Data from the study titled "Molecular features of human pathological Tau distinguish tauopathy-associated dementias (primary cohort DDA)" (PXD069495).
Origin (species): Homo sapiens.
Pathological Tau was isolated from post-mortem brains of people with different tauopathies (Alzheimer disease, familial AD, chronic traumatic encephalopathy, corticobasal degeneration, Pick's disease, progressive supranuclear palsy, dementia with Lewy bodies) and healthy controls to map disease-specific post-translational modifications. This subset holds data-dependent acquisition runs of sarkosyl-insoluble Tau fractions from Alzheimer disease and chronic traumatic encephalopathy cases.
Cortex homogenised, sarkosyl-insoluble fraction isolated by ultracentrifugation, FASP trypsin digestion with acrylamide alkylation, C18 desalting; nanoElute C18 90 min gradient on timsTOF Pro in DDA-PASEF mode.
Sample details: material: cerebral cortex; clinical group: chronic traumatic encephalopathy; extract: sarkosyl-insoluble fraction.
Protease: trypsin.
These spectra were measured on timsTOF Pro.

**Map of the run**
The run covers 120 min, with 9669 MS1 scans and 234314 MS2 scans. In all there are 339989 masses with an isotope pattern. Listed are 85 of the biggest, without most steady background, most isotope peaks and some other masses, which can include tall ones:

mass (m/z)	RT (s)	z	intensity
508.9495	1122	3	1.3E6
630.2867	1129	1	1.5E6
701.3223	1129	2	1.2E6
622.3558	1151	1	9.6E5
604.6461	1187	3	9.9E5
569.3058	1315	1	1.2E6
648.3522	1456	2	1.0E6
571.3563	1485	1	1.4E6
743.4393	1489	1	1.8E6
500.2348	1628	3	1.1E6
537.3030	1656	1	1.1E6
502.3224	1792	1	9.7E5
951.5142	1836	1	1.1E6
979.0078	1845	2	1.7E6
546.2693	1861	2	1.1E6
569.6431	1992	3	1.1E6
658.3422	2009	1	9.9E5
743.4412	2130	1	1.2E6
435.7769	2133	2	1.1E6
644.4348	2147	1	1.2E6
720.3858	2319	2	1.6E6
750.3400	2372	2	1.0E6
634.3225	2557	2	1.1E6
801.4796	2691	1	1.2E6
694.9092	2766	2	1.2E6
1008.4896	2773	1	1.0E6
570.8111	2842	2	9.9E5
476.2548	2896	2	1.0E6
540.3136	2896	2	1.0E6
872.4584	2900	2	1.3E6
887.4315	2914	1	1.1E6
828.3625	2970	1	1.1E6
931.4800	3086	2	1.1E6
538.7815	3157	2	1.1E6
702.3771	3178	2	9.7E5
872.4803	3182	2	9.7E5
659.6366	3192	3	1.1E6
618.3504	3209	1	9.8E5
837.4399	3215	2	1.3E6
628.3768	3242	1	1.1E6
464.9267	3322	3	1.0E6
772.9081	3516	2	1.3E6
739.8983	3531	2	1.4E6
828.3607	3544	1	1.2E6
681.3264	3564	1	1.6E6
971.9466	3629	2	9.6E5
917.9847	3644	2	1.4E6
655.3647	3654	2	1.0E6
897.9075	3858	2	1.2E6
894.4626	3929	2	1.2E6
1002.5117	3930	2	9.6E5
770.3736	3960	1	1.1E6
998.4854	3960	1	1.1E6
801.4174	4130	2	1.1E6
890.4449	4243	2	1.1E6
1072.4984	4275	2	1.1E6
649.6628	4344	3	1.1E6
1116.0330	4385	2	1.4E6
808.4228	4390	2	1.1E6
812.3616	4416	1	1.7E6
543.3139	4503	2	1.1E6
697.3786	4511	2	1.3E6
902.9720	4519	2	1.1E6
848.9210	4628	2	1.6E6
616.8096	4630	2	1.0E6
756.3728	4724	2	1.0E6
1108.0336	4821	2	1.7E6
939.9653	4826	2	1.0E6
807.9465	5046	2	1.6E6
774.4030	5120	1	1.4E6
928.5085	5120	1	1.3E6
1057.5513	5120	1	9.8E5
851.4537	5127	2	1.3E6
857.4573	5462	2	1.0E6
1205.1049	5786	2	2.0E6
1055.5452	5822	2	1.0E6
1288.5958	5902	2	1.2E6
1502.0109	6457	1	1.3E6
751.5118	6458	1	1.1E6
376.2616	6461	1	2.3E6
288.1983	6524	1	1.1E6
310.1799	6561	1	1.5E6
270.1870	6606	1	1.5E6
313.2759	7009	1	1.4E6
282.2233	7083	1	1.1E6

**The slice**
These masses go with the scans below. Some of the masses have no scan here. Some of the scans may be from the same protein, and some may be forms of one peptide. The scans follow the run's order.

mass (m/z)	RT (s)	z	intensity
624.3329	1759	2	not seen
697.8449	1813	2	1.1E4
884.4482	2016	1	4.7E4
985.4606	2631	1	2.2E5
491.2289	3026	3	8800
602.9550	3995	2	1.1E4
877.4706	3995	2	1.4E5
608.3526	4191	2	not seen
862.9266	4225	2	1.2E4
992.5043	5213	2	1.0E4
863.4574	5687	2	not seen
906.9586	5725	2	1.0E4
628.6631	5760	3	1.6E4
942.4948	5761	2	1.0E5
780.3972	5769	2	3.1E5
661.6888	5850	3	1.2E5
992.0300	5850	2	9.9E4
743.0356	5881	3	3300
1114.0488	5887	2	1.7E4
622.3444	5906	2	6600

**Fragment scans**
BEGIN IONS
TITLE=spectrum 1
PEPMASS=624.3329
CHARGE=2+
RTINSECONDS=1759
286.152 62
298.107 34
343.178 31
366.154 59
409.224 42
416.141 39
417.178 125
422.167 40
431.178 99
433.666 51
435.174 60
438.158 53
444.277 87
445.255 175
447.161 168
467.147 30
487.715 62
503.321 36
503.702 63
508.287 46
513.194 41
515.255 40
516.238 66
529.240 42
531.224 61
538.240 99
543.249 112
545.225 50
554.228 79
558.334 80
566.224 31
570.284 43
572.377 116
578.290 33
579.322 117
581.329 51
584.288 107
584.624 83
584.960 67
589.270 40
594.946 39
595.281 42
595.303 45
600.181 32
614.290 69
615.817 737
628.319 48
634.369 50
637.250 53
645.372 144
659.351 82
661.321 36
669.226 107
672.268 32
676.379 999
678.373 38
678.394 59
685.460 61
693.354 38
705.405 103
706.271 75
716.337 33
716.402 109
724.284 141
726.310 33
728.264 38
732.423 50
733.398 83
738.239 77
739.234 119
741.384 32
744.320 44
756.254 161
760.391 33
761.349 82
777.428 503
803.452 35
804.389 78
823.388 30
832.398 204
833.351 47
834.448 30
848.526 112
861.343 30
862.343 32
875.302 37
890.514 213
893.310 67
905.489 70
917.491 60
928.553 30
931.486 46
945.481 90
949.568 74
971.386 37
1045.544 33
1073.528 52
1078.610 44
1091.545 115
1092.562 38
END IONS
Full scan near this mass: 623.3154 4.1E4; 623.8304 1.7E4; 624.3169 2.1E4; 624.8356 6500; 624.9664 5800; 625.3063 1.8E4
Call: RGEAEAFAIGAR
Reliability: almost certain
Not ruled out: none in contention
From: Flotillin-1 (FLOT1, O75955)
Peak annotations: y6 634.369 | y7 705.405 | y8 834.448 | y9 905.489 | y11 1091.545 | b3 343.178 | b5 543.249 | b6 614.290 | b7 761.349 | b8 832.398 | b9 945.481 | b11 1073.528 | y3-NH3 286.152 | b7-NH3 744.320 | a5 515.255 | a9 917.491 | a11 1045.544 | prec-NH3++ 615.817

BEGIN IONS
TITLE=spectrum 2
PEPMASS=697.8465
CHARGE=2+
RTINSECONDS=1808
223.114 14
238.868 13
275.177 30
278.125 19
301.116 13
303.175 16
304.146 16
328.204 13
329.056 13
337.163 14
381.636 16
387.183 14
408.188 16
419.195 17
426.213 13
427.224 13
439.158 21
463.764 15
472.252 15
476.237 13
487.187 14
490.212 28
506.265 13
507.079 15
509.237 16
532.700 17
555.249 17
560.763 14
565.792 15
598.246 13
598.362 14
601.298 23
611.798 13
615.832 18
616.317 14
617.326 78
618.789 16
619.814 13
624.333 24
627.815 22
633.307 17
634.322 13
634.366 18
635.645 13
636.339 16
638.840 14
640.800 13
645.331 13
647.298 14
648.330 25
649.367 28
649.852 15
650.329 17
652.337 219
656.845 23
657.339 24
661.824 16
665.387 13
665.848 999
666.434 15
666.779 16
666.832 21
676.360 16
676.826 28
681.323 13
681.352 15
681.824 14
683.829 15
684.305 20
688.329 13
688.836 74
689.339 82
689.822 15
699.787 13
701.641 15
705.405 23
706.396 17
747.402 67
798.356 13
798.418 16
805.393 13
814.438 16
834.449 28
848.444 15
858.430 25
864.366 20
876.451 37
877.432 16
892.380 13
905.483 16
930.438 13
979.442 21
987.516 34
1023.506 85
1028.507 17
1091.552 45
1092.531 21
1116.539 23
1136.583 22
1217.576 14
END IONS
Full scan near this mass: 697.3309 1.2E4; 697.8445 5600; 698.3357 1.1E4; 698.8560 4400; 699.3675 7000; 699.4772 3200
Against scan 1, the neutral mass is about 147.03 Da heavier. The peaks in common include scan 1's y6, y7, y8, y9 and y11. Shifted by that mass: that scan's b3 to 490.212 (b4 here), b8 to 979.442 (b9 here), b9 to 1092.531 (b10 here).
Call: M[+15.9949]RGEAEAFAIGAR
Reliability: highly likely
Not ruled out: none in contention
From: Flotillin-1 (FLOT1, O75955)
Peak annotations: y3 303.175 | y6 634.366 | y7 705.405 | y8 834.449 | y9 905.483 | y11 1091.552 | y12++ 624.333 | b2 304.146 | b4 490.212 | b9 979.442 | b10 1092.531 | b4-CH4SO 426.213 | prec-CH4SO++ 665.848 | prec-H2O++ 688.836 | prec-NH3++ 689.339

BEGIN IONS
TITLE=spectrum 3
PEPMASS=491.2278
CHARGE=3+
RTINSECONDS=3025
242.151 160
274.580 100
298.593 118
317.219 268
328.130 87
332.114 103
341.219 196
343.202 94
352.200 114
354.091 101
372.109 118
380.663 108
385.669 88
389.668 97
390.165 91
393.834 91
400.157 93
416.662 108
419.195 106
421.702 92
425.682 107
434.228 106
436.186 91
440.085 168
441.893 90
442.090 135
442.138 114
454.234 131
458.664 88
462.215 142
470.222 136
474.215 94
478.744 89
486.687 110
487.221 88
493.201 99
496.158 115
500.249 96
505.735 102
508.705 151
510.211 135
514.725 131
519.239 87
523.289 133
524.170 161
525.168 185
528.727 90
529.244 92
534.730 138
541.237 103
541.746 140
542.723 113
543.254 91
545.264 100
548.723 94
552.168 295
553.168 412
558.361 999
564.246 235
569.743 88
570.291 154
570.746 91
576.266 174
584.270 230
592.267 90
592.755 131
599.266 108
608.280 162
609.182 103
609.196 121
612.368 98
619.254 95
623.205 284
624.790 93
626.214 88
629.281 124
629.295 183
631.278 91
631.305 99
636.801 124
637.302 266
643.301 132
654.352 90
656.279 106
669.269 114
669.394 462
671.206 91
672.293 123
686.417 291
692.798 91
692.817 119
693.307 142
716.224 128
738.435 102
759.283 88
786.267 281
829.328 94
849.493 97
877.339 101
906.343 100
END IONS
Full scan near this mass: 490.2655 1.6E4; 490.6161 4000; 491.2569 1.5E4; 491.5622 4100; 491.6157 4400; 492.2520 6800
Call: AQADLAYQLQVAK + an iron(III) ion in place of three protons (+52.911 Da) (site open)
Reliability: highly likely
Not ruled out: none in contention
From: Flotillin-1 (FLOT1, O75955)
Peak annotations: y3 317.219 | y5 558.361 | y6 686.417 | y7 849.493 | y11++ 636.801 | b5 552.168 | b6 623.205 | b7 786.267 | y6-NH3 669.394 | y10-H2O++ 592.267 | y10-NH3++ 592.755 | a5 524.170 | internal LQV 341.219

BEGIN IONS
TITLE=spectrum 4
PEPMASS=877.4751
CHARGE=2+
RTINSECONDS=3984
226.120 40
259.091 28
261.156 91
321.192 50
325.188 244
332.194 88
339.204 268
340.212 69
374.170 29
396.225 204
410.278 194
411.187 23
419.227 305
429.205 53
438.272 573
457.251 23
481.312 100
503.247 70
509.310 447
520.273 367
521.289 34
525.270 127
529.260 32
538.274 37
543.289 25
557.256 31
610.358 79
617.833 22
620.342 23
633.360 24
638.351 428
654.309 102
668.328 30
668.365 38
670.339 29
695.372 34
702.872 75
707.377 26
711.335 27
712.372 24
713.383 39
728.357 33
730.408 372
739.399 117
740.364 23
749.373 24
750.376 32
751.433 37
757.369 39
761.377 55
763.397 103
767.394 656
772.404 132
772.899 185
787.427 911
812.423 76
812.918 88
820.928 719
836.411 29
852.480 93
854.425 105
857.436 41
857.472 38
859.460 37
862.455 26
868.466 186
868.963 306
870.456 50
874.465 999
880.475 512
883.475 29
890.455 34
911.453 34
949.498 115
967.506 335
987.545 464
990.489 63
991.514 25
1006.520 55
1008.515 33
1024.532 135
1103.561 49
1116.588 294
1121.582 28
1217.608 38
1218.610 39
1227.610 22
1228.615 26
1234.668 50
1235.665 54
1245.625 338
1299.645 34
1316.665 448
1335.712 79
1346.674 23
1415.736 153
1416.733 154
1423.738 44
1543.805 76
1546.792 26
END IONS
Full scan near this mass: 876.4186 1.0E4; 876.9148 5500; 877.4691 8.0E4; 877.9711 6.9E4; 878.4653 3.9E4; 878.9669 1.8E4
Call: LPQVAEEISGPLTSANK
Reliability: almost certain
Not ruled out: none in contention
From: Flotillin-1 (FLOT1, O75955)
Peak annotations: y2 261.156 | y3 332.194 | y4 419.227 | y5 520.273 | y6 633.360 | y7 730.408 | y8 787.427 | y9 874.465 | y10 987.545 | y11 1116.588 | y12 1245.625 | y13 1316.665 | y14 1415.736 | y15 1543.805 | y15++ 772.404 | y16++ 820.928 | b3 339.204 | b4 438.272 | b5 509.310 | b6 638.351 | b7 767.394 | b8 880.475 | b9 967.506 | b10 1024.532 | b11 1121.582 | b12 1234.668 | b13 1335.712 | y5-NH3 503.247 | y7-NH3 713.383 | y9-NH3 857.436 | y12-H2O 1227.610 | y12-NH3 1228.615 | y13-NH3 1299.645 | y15-H2O++ 763.397 | y16-NH3++ 812.423 | b3-H2O 321.192 | b6-H2O 620.342 | b7-H2O 749.373 | b7-NH3 750.376 | b8-H2O 862.455 | b9-H2O 949.498 | b10-H2O 1006.520 | b11-H2O 1103.561 | a4 410.278 | a5 481.312 | a6 610.358 | a7 739.399 | a8 852.480 | prec-H2O++ 868.466 | prec-NH3++ 868.963 | internal PQ 226.120 | internal EE 259.091 | internal PQV 325.188 | internal TSAN 374.170 | internal PQVA 396.225 | internal PQVAE 525.270 | internal PQVAEE 654.309 | y15++ isotope 772.899 | y16-NH3++ isotope 812.918 | b12 isotope 1235.665 | y14 isotope 1416.733

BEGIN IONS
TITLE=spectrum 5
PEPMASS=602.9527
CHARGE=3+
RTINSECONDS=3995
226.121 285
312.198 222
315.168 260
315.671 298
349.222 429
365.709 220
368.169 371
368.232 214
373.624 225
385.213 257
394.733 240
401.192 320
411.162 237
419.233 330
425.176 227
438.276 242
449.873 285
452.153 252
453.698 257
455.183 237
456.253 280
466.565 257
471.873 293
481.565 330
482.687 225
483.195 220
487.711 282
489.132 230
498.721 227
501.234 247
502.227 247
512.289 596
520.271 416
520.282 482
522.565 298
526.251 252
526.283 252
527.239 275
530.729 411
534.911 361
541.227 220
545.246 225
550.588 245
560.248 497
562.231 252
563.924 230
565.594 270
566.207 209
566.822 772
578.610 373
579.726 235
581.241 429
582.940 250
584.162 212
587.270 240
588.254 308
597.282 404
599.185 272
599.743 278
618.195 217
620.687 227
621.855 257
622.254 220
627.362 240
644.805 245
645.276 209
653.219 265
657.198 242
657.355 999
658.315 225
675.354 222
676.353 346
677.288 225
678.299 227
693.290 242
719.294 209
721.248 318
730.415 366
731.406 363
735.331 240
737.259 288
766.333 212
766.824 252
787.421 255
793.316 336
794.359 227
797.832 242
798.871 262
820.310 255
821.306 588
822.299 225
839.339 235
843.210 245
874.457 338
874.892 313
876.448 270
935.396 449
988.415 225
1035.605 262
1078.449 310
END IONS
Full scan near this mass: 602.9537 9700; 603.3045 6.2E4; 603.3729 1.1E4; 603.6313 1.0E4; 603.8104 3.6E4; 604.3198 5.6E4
Call: LPQVAEEISGPLTSANK + an iron(III) ion in place of three protons (+52.911 Da) (site open)
Reliability: about even
Not ruled out: none in contention
From: Flotillin-1 (FLOT1, O75955), if the peptide is right
Peak annotations: y4 419.233 | y5 520.271 | y7 730.415 | y7++ 365.709 | y8 787.421 | y9 874.457 | y15++ 798.871 | b4 438.276 | b7 820.310 | y3-NH3 315.168 | y8-H2O++ 385.213 | prec-NH3+++ 597.282

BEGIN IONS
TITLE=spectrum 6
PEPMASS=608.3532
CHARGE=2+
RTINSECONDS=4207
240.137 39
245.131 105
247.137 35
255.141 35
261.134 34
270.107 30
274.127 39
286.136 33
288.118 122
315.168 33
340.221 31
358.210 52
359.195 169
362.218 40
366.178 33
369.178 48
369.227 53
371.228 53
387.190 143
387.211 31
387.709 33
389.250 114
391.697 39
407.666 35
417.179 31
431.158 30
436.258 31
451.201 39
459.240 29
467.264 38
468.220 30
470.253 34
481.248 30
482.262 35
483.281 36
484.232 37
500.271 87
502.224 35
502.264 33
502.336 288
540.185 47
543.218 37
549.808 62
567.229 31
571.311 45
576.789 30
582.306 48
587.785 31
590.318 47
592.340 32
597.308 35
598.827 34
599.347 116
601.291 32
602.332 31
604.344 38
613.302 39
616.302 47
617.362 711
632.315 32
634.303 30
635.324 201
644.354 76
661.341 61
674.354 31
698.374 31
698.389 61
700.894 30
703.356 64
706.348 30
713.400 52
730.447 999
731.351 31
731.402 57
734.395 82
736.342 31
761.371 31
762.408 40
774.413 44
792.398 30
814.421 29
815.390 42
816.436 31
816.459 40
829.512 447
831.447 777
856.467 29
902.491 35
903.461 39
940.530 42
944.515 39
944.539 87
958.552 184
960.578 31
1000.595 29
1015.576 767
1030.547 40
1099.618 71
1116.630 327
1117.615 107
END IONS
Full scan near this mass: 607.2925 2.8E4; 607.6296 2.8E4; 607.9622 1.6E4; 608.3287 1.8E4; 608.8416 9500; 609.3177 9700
Call: VTGEVLDILTR
Reliability: almost certain
Not ruled out: none in contention
From: Flotillin-1 (FLOT1, O75955)
Peak annotations: y3 389.250 | y4 502.336 | y5 617.362 | y6 730.447 | y7 829.512 | y8 958.552 | y9 1015.576 | y10 1116.630 | b4 387.190 | b6 599.347 | b9 940.530 | y10-NH3 1099.618 | y10-H2O++ 549.808 | b3-H2O 240.137 | b4-H2O 369.178 | a4 359.195 | internal TGE-H2O 270.107 | internal TGE 288.118

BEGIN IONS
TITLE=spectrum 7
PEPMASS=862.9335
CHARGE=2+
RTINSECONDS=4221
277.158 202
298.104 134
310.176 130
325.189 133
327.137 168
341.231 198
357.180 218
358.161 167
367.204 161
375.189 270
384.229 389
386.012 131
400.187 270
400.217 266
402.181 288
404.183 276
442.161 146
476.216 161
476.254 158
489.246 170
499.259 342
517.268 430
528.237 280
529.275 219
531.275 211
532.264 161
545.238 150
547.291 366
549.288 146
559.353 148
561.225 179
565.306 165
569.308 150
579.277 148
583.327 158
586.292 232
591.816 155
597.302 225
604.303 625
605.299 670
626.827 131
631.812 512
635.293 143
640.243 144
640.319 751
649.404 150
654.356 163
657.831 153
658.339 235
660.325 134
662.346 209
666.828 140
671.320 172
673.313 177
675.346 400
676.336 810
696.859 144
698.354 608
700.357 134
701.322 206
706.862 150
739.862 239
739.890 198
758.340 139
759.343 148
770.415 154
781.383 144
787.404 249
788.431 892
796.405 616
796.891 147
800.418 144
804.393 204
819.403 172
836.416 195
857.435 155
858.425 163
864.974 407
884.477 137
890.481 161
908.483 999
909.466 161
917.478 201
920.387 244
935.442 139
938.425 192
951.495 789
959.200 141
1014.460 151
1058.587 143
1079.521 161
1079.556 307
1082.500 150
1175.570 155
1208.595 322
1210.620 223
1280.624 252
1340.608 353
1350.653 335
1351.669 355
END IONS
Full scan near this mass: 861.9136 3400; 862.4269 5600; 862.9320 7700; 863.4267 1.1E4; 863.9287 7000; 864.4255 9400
Call: KAEAFQLYQEAAQLD
Reliability: almost certain
Not ruled out: none in contention
From: Flotillin-1 (FLOT1, O75955)
Peak annotations: y3 375.189 | y5 517.268 | b4 400.217 | b5 547.291 | b6 675.346 | b7 788.431 | b8 951.495 | b8++ 476.254 | b9 1079.556 | b10 1208.595 | b11++ 640.319 | b12 1350.653 | b13++ 739.862 | b14++ 796.405 | y3-H2O 357.180 | y3-NH3 358.161 | y5-H2O 499.259 | y8-NH3 920.387 | b5-H2O 529.275 | b7-H2O 770.415 | b9-H2O++ 531.275 | b11-NH3++ 631.812 | b12-H2O++ 666.828 | b14-H2O++ 787.404 | internal EAFQ 476.216

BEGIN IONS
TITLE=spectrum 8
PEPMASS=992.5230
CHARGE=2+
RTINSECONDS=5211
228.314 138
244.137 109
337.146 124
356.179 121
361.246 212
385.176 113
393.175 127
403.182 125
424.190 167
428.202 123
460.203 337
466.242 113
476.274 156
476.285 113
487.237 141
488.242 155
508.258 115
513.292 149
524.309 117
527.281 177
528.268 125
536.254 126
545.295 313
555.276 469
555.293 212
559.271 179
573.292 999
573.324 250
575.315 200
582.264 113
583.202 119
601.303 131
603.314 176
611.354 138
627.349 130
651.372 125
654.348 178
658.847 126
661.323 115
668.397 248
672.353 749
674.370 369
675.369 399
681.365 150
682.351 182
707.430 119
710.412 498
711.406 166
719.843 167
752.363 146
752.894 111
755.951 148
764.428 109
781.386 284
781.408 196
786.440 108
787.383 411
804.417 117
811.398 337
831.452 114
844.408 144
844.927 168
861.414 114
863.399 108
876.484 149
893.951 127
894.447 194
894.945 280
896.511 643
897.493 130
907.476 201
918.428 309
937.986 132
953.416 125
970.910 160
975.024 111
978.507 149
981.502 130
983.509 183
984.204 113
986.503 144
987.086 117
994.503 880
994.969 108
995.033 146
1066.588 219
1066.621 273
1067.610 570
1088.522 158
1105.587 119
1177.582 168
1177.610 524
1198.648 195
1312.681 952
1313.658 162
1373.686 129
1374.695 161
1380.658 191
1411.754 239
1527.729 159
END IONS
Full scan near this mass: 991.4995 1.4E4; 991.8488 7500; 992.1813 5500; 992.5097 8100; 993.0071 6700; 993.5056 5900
Call: VASSDLVN[+0.9840]MGISVVSYTLK
Reliability: highly likely
Not ruled out: none in contention
From: Flotillin-1 (FLOT1, O75955)
Peak annotations: y3 361.246 | y4 524.309 | y6 710.412 | y8 896.511 | y10 1066.621 | y12 1312.681 | y13 1411.754 | y17++ 907.476 | b5 460.203 | b6 573.292 | b7 672.353 | b8 787.383 | b9 918.428 | b11 1088.522 | b14 1373.686 | b6-H2O 555.276 | b7-H2O 654.348 | a6 545.295 | prec-H2O++ 983.509 | internal SSDL 403.182 | b14 isotope 1374.695

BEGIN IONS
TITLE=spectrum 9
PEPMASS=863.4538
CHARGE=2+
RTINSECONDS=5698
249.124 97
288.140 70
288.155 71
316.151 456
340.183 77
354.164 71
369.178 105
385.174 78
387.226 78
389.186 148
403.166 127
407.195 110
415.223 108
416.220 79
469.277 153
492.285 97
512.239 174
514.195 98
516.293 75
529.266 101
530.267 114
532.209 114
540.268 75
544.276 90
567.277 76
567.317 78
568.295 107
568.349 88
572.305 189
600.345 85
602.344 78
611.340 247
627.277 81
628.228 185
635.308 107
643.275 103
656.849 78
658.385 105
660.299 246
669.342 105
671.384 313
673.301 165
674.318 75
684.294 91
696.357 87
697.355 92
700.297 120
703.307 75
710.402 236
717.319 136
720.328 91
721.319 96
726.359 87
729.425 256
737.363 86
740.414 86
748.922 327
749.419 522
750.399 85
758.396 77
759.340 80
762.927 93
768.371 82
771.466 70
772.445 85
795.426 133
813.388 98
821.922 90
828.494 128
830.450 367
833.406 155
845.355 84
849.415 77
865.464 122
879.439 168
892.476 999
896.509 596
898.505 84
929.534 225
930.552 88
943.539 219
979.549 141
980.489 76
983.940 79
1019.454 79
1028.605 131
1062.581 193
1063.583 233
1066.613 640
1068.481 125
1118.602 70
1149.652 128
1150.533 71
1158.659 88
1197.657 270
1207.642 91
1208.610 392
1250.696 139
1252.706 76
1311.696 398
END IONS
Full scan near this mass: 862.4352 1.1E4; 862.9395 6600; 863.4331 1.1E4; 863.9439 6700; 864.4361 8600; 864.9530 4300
Relative to scan 8, this peptide measures about 258.14 Da lighter. The peaks in common include that scan's y6, y8 and y10. Moved by the same mass: that scan's b9 to 660.299 (b6 here).
Call: SDLVNMGISVVSYTLK
Reliability: almost certain
Not ruled out: none in contention
From: Flotillin-1 (FLOT1, O75955)
Peak annotations: y5 611.340 | y6 710.402 | y8 896.509 | y10 1066.613 | y11 1197.657 | y12 1311.696 | b3 316.151 | b4 415.223 | b5 529.266 | b6 660.299 | b7 717.319 | b5-NH3 512.239 | b6-NH3 643.275 | b7-NH3 700.297 | b8-NH3 813.388 | a3 288.155 | a4 387.226 | internal MGIS 389.186

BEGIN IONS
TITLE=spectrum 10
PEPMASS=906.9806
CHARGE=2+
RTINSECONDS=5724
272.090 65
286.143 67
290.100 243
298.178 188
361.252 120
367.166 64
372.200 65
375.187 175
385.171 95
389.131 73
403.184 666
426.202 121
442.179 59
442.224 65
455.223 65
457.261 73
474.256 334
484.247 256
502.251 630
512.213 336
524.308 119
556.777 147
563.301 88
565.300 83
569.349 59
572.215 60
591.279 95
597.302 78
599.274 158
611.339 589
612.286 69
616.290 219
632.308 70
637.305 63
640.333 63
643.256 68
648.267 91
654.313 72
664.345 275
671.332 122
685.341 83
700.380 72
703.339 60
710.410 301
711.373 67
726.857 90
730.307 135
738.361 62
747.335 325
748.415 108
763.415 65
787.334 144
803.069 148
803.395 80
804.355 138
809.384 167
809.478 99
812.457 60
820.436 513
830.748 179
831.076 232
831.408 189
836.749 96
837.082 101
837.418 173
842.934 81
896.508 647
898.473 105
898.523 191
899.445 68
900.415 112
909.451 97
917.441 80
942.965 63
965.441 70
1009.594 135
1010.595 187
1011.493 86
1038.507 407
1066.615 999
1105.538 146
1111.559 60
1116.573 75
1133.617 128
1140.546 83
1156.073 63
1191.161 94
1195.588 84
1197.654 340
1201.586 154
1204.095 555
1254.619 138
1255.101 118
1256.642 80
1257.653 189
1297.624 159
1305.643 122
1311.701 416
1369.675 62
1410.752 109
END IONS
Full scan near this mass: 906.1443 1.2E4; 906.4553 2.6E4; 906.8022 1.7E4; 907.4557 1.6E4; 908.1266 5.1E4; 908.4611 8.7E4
Against scan 9, this peptide measures about 87.05 Da heavier. The peaks in common include scan 9's y5, y6, y8, y10, y11 and y12. Moved by the same mass: that scan's b7 to 804.355 (b8 here).
Call: SSDLVNMGISVVSYTLK
Reliability: almost certain
Not ruled out: none in contention
From: Flotillin-1 (FLOT1, O75955)
Peak annotations: y4 524.308 | y5 611.339 | y6 710.410 | y7 809.478 | y8 896.508 | y9 1009.594 | y10 1066.615 | y11 1197.654 | y12 1311.701 | b3 290.100 | b4 403.184 | b5 502.251 | b6 616.290 | b7 747.335 | b8 804.355 | b9 917.441 | b3-H2O 272.090 | b4-H2O 385.171 | b7-NH3 730.307 | b8-NH3 787.334 | b9-NH3 900.415 | a4 375.187 | a5 474.256

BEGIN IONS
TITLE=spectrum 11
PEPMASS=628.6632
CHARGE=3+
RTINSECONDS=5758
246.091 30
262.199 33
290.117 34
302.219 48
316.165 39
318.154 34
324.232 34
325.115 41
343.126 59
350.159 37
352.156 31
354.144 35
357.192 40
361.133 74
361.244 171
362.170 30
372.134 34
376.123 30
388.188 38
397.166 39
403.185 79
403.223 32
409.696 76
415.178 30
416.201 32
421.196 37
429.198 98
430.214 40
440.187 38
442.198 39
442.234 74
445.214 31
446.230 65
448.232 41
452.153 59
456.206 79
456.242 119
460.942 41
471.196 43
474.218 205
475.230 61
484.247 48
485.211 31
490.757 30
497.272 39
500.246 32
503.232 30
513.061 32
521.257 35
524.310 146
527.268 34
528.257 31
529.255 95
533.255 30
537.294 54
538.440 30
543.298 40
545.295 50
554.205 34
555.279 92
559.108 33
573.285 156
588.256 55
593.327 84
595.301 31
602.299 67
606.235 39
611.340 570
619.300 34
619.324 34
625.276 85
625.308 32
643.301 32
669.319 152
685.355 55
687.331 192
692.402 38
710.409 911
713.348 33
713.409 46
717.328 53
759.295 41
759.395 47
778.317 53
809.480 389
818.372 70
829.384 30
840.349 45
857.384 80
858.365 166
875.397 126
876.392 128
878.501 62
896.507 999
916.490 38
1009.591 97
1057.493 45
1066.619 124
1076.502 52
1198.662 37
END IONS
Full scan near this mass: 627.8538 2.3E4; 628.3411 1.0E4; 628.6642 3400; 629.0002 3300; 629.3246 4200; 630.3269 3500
Relative to scan 10, this peptide measures about 71.02 Da heavier. The peaks in common include scan 10's y4, y5, y6, y7, y8, y9 and y10. Shifted by that mass: that scan's b5 to 573.285 (b6 here), b7 to 818.372 (b8 here).
Call: ASSDLVNMGISVVSYTLK
Reliability: almost certain
Not ruled out: none in contention
From: Flotillin-1 (FLOT1, O75955)
Peak annotations: y3 361.244 | y4 524.310 | y5 611.340 | y6 710.409 | y7 809.480 | y8 896.507 | y9 1009.591 | y10 1066.619 | b4 361.133 | b5 474.218 | b6 573.285 | b7 687.331 | b8 818.372 | b9 875.397 | y5-H2O 593.327 | y6-H2O 692.402 | y8-H2O 878.501 | b4-H2O 343.126 | b5-H2O 456.206 | b6-H2O 555.279 | b7-H2O 669.319 | b9-H2O 857.384 | b9-NH3 858.365 | b11-H2O 1057.493 | a6 545.295 | internal NM 246.091 | internal SSDL 403.185

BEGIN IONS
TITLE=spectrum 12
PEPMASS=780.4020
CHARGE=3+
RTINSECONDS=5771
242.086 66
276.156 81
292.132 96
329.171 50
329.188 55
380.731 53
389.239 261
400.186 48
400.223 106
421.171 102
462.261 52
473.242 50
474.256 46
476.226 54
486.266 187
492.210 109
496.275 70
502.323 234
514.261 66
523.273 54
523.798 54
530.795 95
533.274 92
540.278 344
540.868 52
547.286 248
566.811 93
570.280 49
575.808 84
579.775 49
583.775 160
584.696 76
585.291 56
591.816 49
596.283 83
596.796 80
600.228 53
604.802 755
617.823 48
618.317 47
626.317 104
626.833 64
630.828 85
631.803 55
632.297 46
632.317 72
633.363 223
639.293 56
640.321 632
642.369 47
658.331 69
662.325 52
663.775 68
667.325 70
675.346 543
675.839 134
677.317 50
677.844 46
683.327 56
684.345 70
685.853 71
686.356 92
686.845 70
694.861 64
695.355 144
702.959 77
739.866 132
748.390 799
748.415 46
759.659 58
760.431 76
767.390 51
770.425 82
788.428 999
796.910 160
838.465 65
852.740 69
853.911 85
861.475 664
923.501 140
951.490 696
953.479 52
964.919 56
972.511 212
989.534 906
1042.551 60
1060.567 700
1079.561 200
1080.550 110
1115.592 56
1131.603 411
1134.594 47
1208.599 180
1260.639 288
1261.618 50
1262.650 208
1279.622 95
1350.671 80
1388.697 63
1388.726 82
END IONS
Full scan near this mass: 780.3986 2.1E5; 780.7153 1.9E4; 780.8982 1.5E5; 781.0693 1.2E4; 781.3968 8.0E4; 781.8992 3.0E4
Compared with scan 7, this peptide measures about 614.33 Da heavier. The peaks in common include that scan's b6, b7, b8, b9, b10, b11++, b12 and b13++. Shifted by that mass: scan 7's y3 to 989.534 (y8 here), y5 to 1131.603 (y10 here).
Call: KAEAFQLYQEAAQLDMLLEK
Reliability: almost certain
Not ruled out: none in contention
From: Flotillin-1 (FLOT1, O75955)
Peak annotations: y2 276.156 | y3 389.239 | y4 502.323 | y5 633.363 | y6 748.390 | y7 861.475 | y8 989.534 | y9 1060.567 | y9++ 530.795 | y10 1131.603 | y11 1260.639 | y11++ 630.828 | y12 1388.697 | y12++ 694.861 | b4 400.223 | b5 547.286 | b6 675.346 | b7 788.428 | b8 951.490 | b9 1079.561 | b9++ 540.278 | b10 1208.599 | b10++ 604.802 | b11 1279.622 | b11++ 640.321 | b12 1350.671 | b12++ 675.839 | b13++ 739.866 | b15++ 853.911 | y8-NH3 972.511 | y8-H2O++ 486.266 | y9-H2O 1042.551 | y12-H2O++ 685.853 | y13-H2O++ 767.390 | b6-H2O++ 329.171 | b7-H2O 770.425 | b10-NH3++ 596.283 | b11-H2O 1261.618 | b11-NH3++ 631.803 | b12-NH3++ 667.325 | a7 760.431 | a8 923.501 | internal QEAA 400.186 | internal YQE 421.171 | internal LDML 473.242 | internal YQEA 492.210 | internal QLYQ 533.274 | y12-H2O++ isotope 686.356

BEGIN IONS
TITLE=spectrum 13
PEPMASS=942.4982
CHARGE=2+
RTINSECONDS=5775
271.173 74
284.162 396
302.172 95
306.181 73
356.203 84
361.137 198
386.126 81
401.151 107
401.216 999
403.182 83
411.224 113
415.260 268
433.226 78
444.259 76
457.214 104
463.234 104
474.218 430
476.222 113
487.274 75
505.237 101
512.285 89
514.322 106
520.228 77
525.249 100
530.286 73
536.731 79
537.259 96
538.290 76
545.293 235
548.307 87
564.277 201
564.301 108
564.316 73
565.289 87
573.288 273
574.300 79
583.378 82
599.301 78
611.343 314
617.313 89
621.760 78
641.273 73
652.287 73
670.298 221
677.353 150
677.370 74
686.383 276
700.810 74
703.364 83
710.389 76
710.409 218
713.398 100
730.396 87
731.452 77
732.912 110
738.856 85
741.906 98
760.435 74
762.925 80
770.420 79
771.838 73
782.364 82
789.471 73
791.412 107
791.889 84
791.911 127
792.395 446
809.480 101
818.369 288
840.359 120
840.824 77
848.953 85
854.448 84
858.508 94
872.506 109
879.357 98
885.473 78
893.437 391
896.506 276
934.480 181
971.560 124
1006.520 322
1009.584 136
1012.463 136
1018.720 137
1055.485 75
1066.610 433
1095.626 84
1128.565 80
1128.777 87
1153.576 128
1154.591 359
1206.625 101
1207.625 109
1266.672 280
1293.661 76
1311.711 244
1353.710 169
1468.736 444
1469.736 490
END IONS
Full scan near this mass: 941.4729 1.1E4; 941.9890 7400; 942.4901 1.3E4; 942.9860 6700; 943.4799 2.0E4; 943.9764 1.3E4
Same neutral mass as scan 11, in a different charge state and at about the same time. Shared peaks include scan 11's b6, b8, y5, y6, y7, y8, y9 and y10.
Call: ASSDLVNMGISVVSYTLK
Reliability: almost certain
Not ruled out: none in contention
From: Flotillin-1 (FLOT1, O75955)
Peak annotations: y5 611.343 | y6 710.409 | y7 809.480 | y8 896.506 | y9 1009.584 | y10 1066.610 | y12 1311.711 | b4 361.137 | b5 474.218 | b6 573.288 | b8 818.369 | y16-H2O++ 854.448 | b7-NH3 670.298 | a6 545.293 | internal SSDL 403.182

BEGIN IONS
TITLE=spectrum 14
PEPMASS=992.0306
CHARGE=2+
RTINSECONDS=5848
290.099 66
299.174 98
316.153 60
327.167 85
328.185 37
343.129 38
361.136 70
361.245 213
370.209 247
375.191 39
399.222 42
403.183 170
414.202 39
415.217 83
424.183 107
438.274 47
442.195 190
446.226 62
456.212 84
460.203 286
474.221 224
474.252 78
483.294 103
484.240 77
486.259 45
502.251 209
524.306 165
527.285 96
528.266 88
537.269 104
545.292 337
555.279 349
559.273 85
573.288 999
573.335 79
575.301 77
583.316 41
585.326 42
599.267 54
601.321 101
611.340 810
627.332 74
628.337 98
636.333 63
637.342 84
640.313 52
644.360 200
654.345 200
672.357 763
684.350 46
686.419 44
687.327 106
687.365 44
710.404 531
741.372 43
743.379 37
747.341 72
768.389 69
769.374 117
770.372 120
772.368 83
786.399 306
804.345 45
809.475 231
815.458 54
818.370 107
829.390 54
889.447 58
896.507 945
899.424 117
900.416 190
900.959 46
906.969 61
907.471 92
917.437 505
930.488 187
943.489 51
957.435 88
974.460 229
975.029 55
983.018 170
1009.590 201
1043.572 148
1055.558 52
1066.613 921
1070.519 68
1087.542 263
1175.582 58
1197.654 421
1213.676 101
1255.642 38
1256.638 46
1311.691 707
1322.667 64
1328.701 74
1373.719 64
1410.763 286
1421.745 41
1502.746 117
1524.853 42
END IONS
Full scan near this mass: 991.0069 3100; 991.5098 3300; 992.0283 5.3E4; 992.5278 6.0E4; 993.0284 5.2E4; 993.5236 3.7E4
Relative to scan 8, this peptide measures about 0.98 Da lighter. Recurring here: scan 8's b5, b6, b7, y3, y4, y6, y8 and y10. Moved by the same mass: that scan's b8 to 786.399, b9 to 917.437, b11 to 1087.542, y12 to 1311.691, y13 to 1410.763.
Call: VASSDLVNMGISVVSYTLK
Reliability: almost certain
Not ruled out: none in contention
From: Flotillin-1 (FLOT1, O75955)
Peak annotations: y3 361.245 | y4 524.306 | y5 611.340 | y6 710.404 | y7 809.475 | y8 896.507 | y9 1009.590 | y10 1066.613 | y11 1197.654 | y12 1311.691 | y13 1410.763 | y17++ 906.969 | b5 460.203 | b6 573.288 | b7 672.357 | b8 786.399 | b9 917.437 | b10 974.460 | b11 1087.542 | b4-H2O 327.167 | b5-H2O 442.195 | b6-H2O 555.279 | b7-H2O 654.345 | b8-H2O 768.389 | b8-NH3 769.374 | b9-H2O 899.424 | b9-NH3 900.416 | b10-NH3 957.435 | b11-NH3 1070.519 | b13-H2O 1255.642 | a6 545.292 | a7 644.360 | a9 889.447 | prec-H2O++ 983.018 | internal SSD 290.099 | internal DLV 328.185 | internal ASSD 361.136 | internal SSDL 403.183 | internal SDLV 415.217 | y17++ isotope 907.471 | b13-H2O isotope 1256.638
Probably mixed in: ALNALC[+71.0371]DGLIDELNQALK, 2+, precursor 993.03. Ions: b4 370.209 | b5 483.294 | y5 573.335 | y6 686.419 | b7 772.368 | y7 815.458 | b8 829.390 | y8 930.488 | y9 1043.572 | b10 1055.558 | y11 1213.676 | y12 1328.701 | y13 1502.746

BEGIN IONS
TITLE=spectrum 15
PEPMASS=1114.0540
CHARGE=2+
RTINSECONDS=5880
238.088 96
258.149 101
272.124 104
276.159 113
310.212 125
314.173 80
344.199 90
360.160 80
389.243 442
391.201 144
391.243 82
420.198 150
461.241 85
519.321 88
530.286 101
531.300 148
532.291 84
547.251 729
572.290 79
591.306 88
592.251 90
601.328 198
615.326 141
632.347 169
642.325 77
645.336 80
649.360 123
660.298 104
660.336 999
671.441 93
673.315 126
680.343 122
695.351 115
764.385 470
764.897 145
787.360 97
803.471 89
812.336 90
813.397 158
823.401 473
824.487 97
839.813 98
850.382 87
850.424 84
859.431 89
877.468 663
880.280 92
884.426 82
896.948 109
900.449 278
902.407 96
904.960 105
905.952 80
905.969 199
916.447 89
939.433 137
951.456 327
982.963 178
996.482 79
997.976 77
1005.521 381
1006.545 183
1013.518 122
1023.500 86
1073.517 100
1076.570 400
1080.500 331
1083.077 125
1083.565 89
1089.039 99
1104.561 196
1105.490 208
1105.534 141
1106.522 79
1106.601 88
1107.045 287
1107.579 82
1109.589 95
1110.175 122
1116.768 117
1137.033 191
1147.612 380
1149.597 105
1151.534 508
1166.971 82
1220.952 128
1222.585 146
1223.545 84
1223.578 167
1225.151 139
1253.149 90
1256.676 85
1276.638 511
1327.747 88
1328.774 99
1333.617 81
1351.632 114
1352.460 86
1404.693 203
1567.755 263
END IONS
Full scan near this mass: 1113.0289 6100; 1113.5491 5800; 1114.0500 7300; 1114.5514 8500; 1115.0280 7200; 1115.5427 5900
Call: AEAFQLYQEAAQLDM[+15.9949]LLEK
Reliability: almost certain
Not ruled out: none in contention
From: Flotillin-1 (FLOT1, O75955)
Peak annotations: y2 276.159 | y3 389.243 | y5 649.360 | y6 764.385 | y7 877.468 | y8 1005.521 | y9 1076.570 | y10 1147.612 | y11 1276.638 | y12 1404.693 | y13 1567.755 | y15++ 904.960 | b3 272.124 | b5 547.251 | b6 660.336 | b7 823.401 | b8 951.456 | b9 1080.500 | b10 1151.534 | b11 1222.585 | y2-H2O 258.149 | b6-H2O 642.325 | b12-NH3 1333.617 | prec-NH3++ 1105.534 | b11 isotope 1223.578

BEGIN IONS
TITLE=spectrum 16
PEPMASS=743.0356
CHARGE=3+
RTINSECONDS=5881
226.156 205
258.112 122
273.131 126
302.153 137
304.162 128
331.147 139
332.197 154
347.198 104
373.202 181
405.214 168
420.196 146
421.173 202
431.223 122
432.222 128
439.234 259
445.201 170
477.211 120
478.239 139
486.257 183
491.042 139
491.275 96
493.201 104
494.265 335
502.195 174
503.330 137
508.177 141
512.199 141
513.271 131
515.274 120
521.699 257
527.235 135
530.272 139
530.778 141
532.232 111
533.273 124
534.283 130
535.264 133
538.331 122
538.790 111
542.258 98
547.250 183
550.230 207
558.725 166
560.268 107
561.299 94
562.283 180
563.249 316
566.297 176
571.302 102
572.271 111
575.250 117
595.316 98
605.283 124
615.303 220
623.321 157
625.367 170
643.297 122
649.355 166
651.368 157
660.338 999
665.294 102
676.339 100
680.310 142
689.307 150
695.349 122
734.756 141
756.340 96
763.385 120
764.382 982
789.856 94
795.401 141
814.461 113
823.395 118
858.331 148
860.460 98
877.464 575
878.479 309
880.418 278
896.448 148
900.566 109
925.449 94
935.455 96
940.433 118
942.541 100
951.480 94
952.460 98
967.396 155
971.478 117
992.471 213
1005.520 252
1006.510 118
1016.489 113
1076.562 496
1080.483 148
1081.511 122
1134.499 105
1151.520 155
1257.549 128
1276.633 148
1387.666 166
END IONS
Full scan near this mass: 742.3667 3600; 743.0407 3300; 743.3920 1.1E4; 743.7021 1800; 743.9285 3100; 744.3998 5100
The same neutral mass as scan 15, in a different charge state and at about the same time. The peaks in common include that scan's b9, b10, y5, y6, y7, y8, y9 and y11.
Call: AEAFQLYQEAAQLDM[+15.9949]LLEK
Reliability: almost certain
Not ruled out: none in contention
From: Flotillin-1 (FLOT1, O75955)
Peak annotations: y5 649.355 | y6 764.382 | y7 877.464 | y7++ 439.234 | y8 1005.520 | y9 1076.562 | y9++ 538.790 | y11 1276.633 | y17+++ 676.339 | b5 547.250 | b6 660.338 | b7 823.395 | b9 1080.483 | b10 1151.520 | y7-NH3 860.460 | y8-H2O++ 494.265 | y9-NH3++ 530.272 | y12-NH3 1387.666 | y15-NH3++ 896.448 | b6-NH3 643.297 | b10-NH3 1134.499 | a7 795.401 | internal QLY 405.214 | internal YQE 421.173 | internal QLYQ 533.273 | y9-NH3++ isotope 530.778

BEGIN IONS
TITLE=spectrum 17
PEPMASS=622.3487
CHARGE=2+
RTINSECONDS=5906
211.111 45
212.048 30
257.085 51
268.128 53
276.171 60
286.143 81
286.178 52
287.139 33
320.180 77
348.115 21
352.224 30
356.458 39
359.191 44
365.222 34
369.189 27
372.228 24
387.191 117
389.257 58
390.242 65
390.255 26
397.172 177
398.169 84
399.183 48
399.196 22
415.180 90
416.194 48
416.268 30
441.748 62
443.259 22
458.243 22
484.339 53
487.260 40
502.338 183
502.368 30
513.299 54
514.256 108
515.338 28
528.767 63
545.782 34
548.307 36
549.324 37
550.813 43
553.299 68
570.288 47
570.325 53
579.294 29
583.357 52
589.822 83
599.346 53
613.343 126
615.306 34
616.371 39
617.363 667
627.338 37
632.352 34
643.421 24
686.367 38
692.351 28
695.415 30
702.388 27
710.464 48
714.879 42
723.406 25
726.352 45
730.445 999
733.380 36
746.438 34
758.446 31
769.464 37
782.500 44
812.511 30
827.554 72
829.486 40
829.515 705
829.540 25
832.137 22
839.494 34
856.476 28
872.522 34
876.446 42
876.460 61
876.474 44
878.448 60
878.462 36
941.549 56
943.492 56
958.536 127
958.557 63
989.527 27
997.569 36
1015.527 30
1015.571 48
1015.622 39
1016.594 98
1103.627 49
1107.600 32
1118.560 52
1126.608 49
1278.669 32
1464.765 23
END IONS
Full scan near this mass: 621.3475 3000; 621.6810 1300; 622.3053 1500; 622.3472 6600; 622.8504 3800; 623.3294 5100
Against scan 6, the neutral mass is about 27.99 Da heavier. The peaks in common include that scan's y3, y4, y5, y6, y7, y8 and y9. Shifted by that mass: scan 6's b4 to 415.180, b6 to 627.338.
Call: [+27.9949]-VTGEVLDILTR
Reliability: highly likely
Not ruled out: VT[+27.9949]GEVLDILTR (less likely)
The peaks do not settle the modification site.
From: Flotillin-1 (FLOT1, O75955)
Peak annotations for the leading candidate: y2 276.171 | y3 389.257 | y4 502.338 | y5 617.363 | y6 730.445 | y7 829.515 | y8 958.557 | y9 1015.571 | b3 286.143 | b4 415.180 | b5 514.256 | b6 627.338 | y3-NH3 372.228 | y5-H2O 599.346 | y9-H2O 997.569 | b2-H2O 211.111 | b3-H2O 268.128 | b4-H2O 397.172 | a4 387.191 | prec-H2O++ 613.343

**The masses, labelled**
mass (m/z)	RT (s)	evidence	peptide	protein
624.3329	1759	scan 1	RGEAEAFAIGAR	FLOT1
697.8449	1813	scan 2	M[+15.9949]RGEAEAFAIGAR	FLOT1
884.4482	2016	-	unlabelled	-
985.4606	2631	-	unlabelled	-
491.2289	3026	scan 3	AQADLAYQLQVAK with an iron(III) ion in place of three protons (+52.911 Da) (unlocalised)	FLOT1
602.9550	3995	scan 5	LPQVAEEISGPLTSANK plus an iron(III) ion in place of three protons (+52.911 Da), site not determined (only a guess)	FLOT1, if the peptide is right
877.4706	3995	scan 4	LPQVAEEISGPLTSANK	FLOT1
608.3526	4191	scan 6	VTGEVLDILTR	FLOT1
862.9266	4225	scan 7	KAEAFQLYQEAAQLD	FLOT1
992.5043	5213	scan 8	VASSDLVN[+0.9840]MGISVVSYTLK	FLOT1
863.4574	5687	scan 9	SDLVNMGISVVSYTLK	FLOT1
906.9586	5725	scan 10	SSDLVNMGISVVSYTLK	FLOT1
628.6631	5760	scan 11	ASSDLVNMGISVVSYTLK	FLOT1
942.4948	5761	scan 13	ASSDLVNMGISVVSYTLK	FLOT1
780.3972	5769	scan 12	KAEAFQLYQEAAQLDMLLEK	FLOT1
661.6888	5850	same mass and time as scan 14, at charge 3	VASSDLVNMGISVVSYTLK	FLOT1
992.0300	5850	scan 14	VASSDLVNMGISVVSYTLK	FLOT1
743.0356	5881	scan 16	AEAFQLYQEAAQLDM[+15.9949]LLEK	FLOT1
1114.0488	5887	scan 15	AEAFQLYQEAAQLDM[+15.9949]LLEK	FLOT1
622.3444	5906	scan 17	[+27.9949]-VTGEVLDILTR (site uncertain)	FLOT1

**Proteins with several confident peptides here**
- Scans 1, 2, 3, 4, 6, 7, 8, 9, 10, 11, 12, 13, 14, 15, 16 and 17: 12 peptides of Flotillin-1 (FLOT1, O75955). These scans cover residues 134-152, 232-244, 318-330, 341-377 and 393-403 of its 427 residues. Scan 5 may belong here too.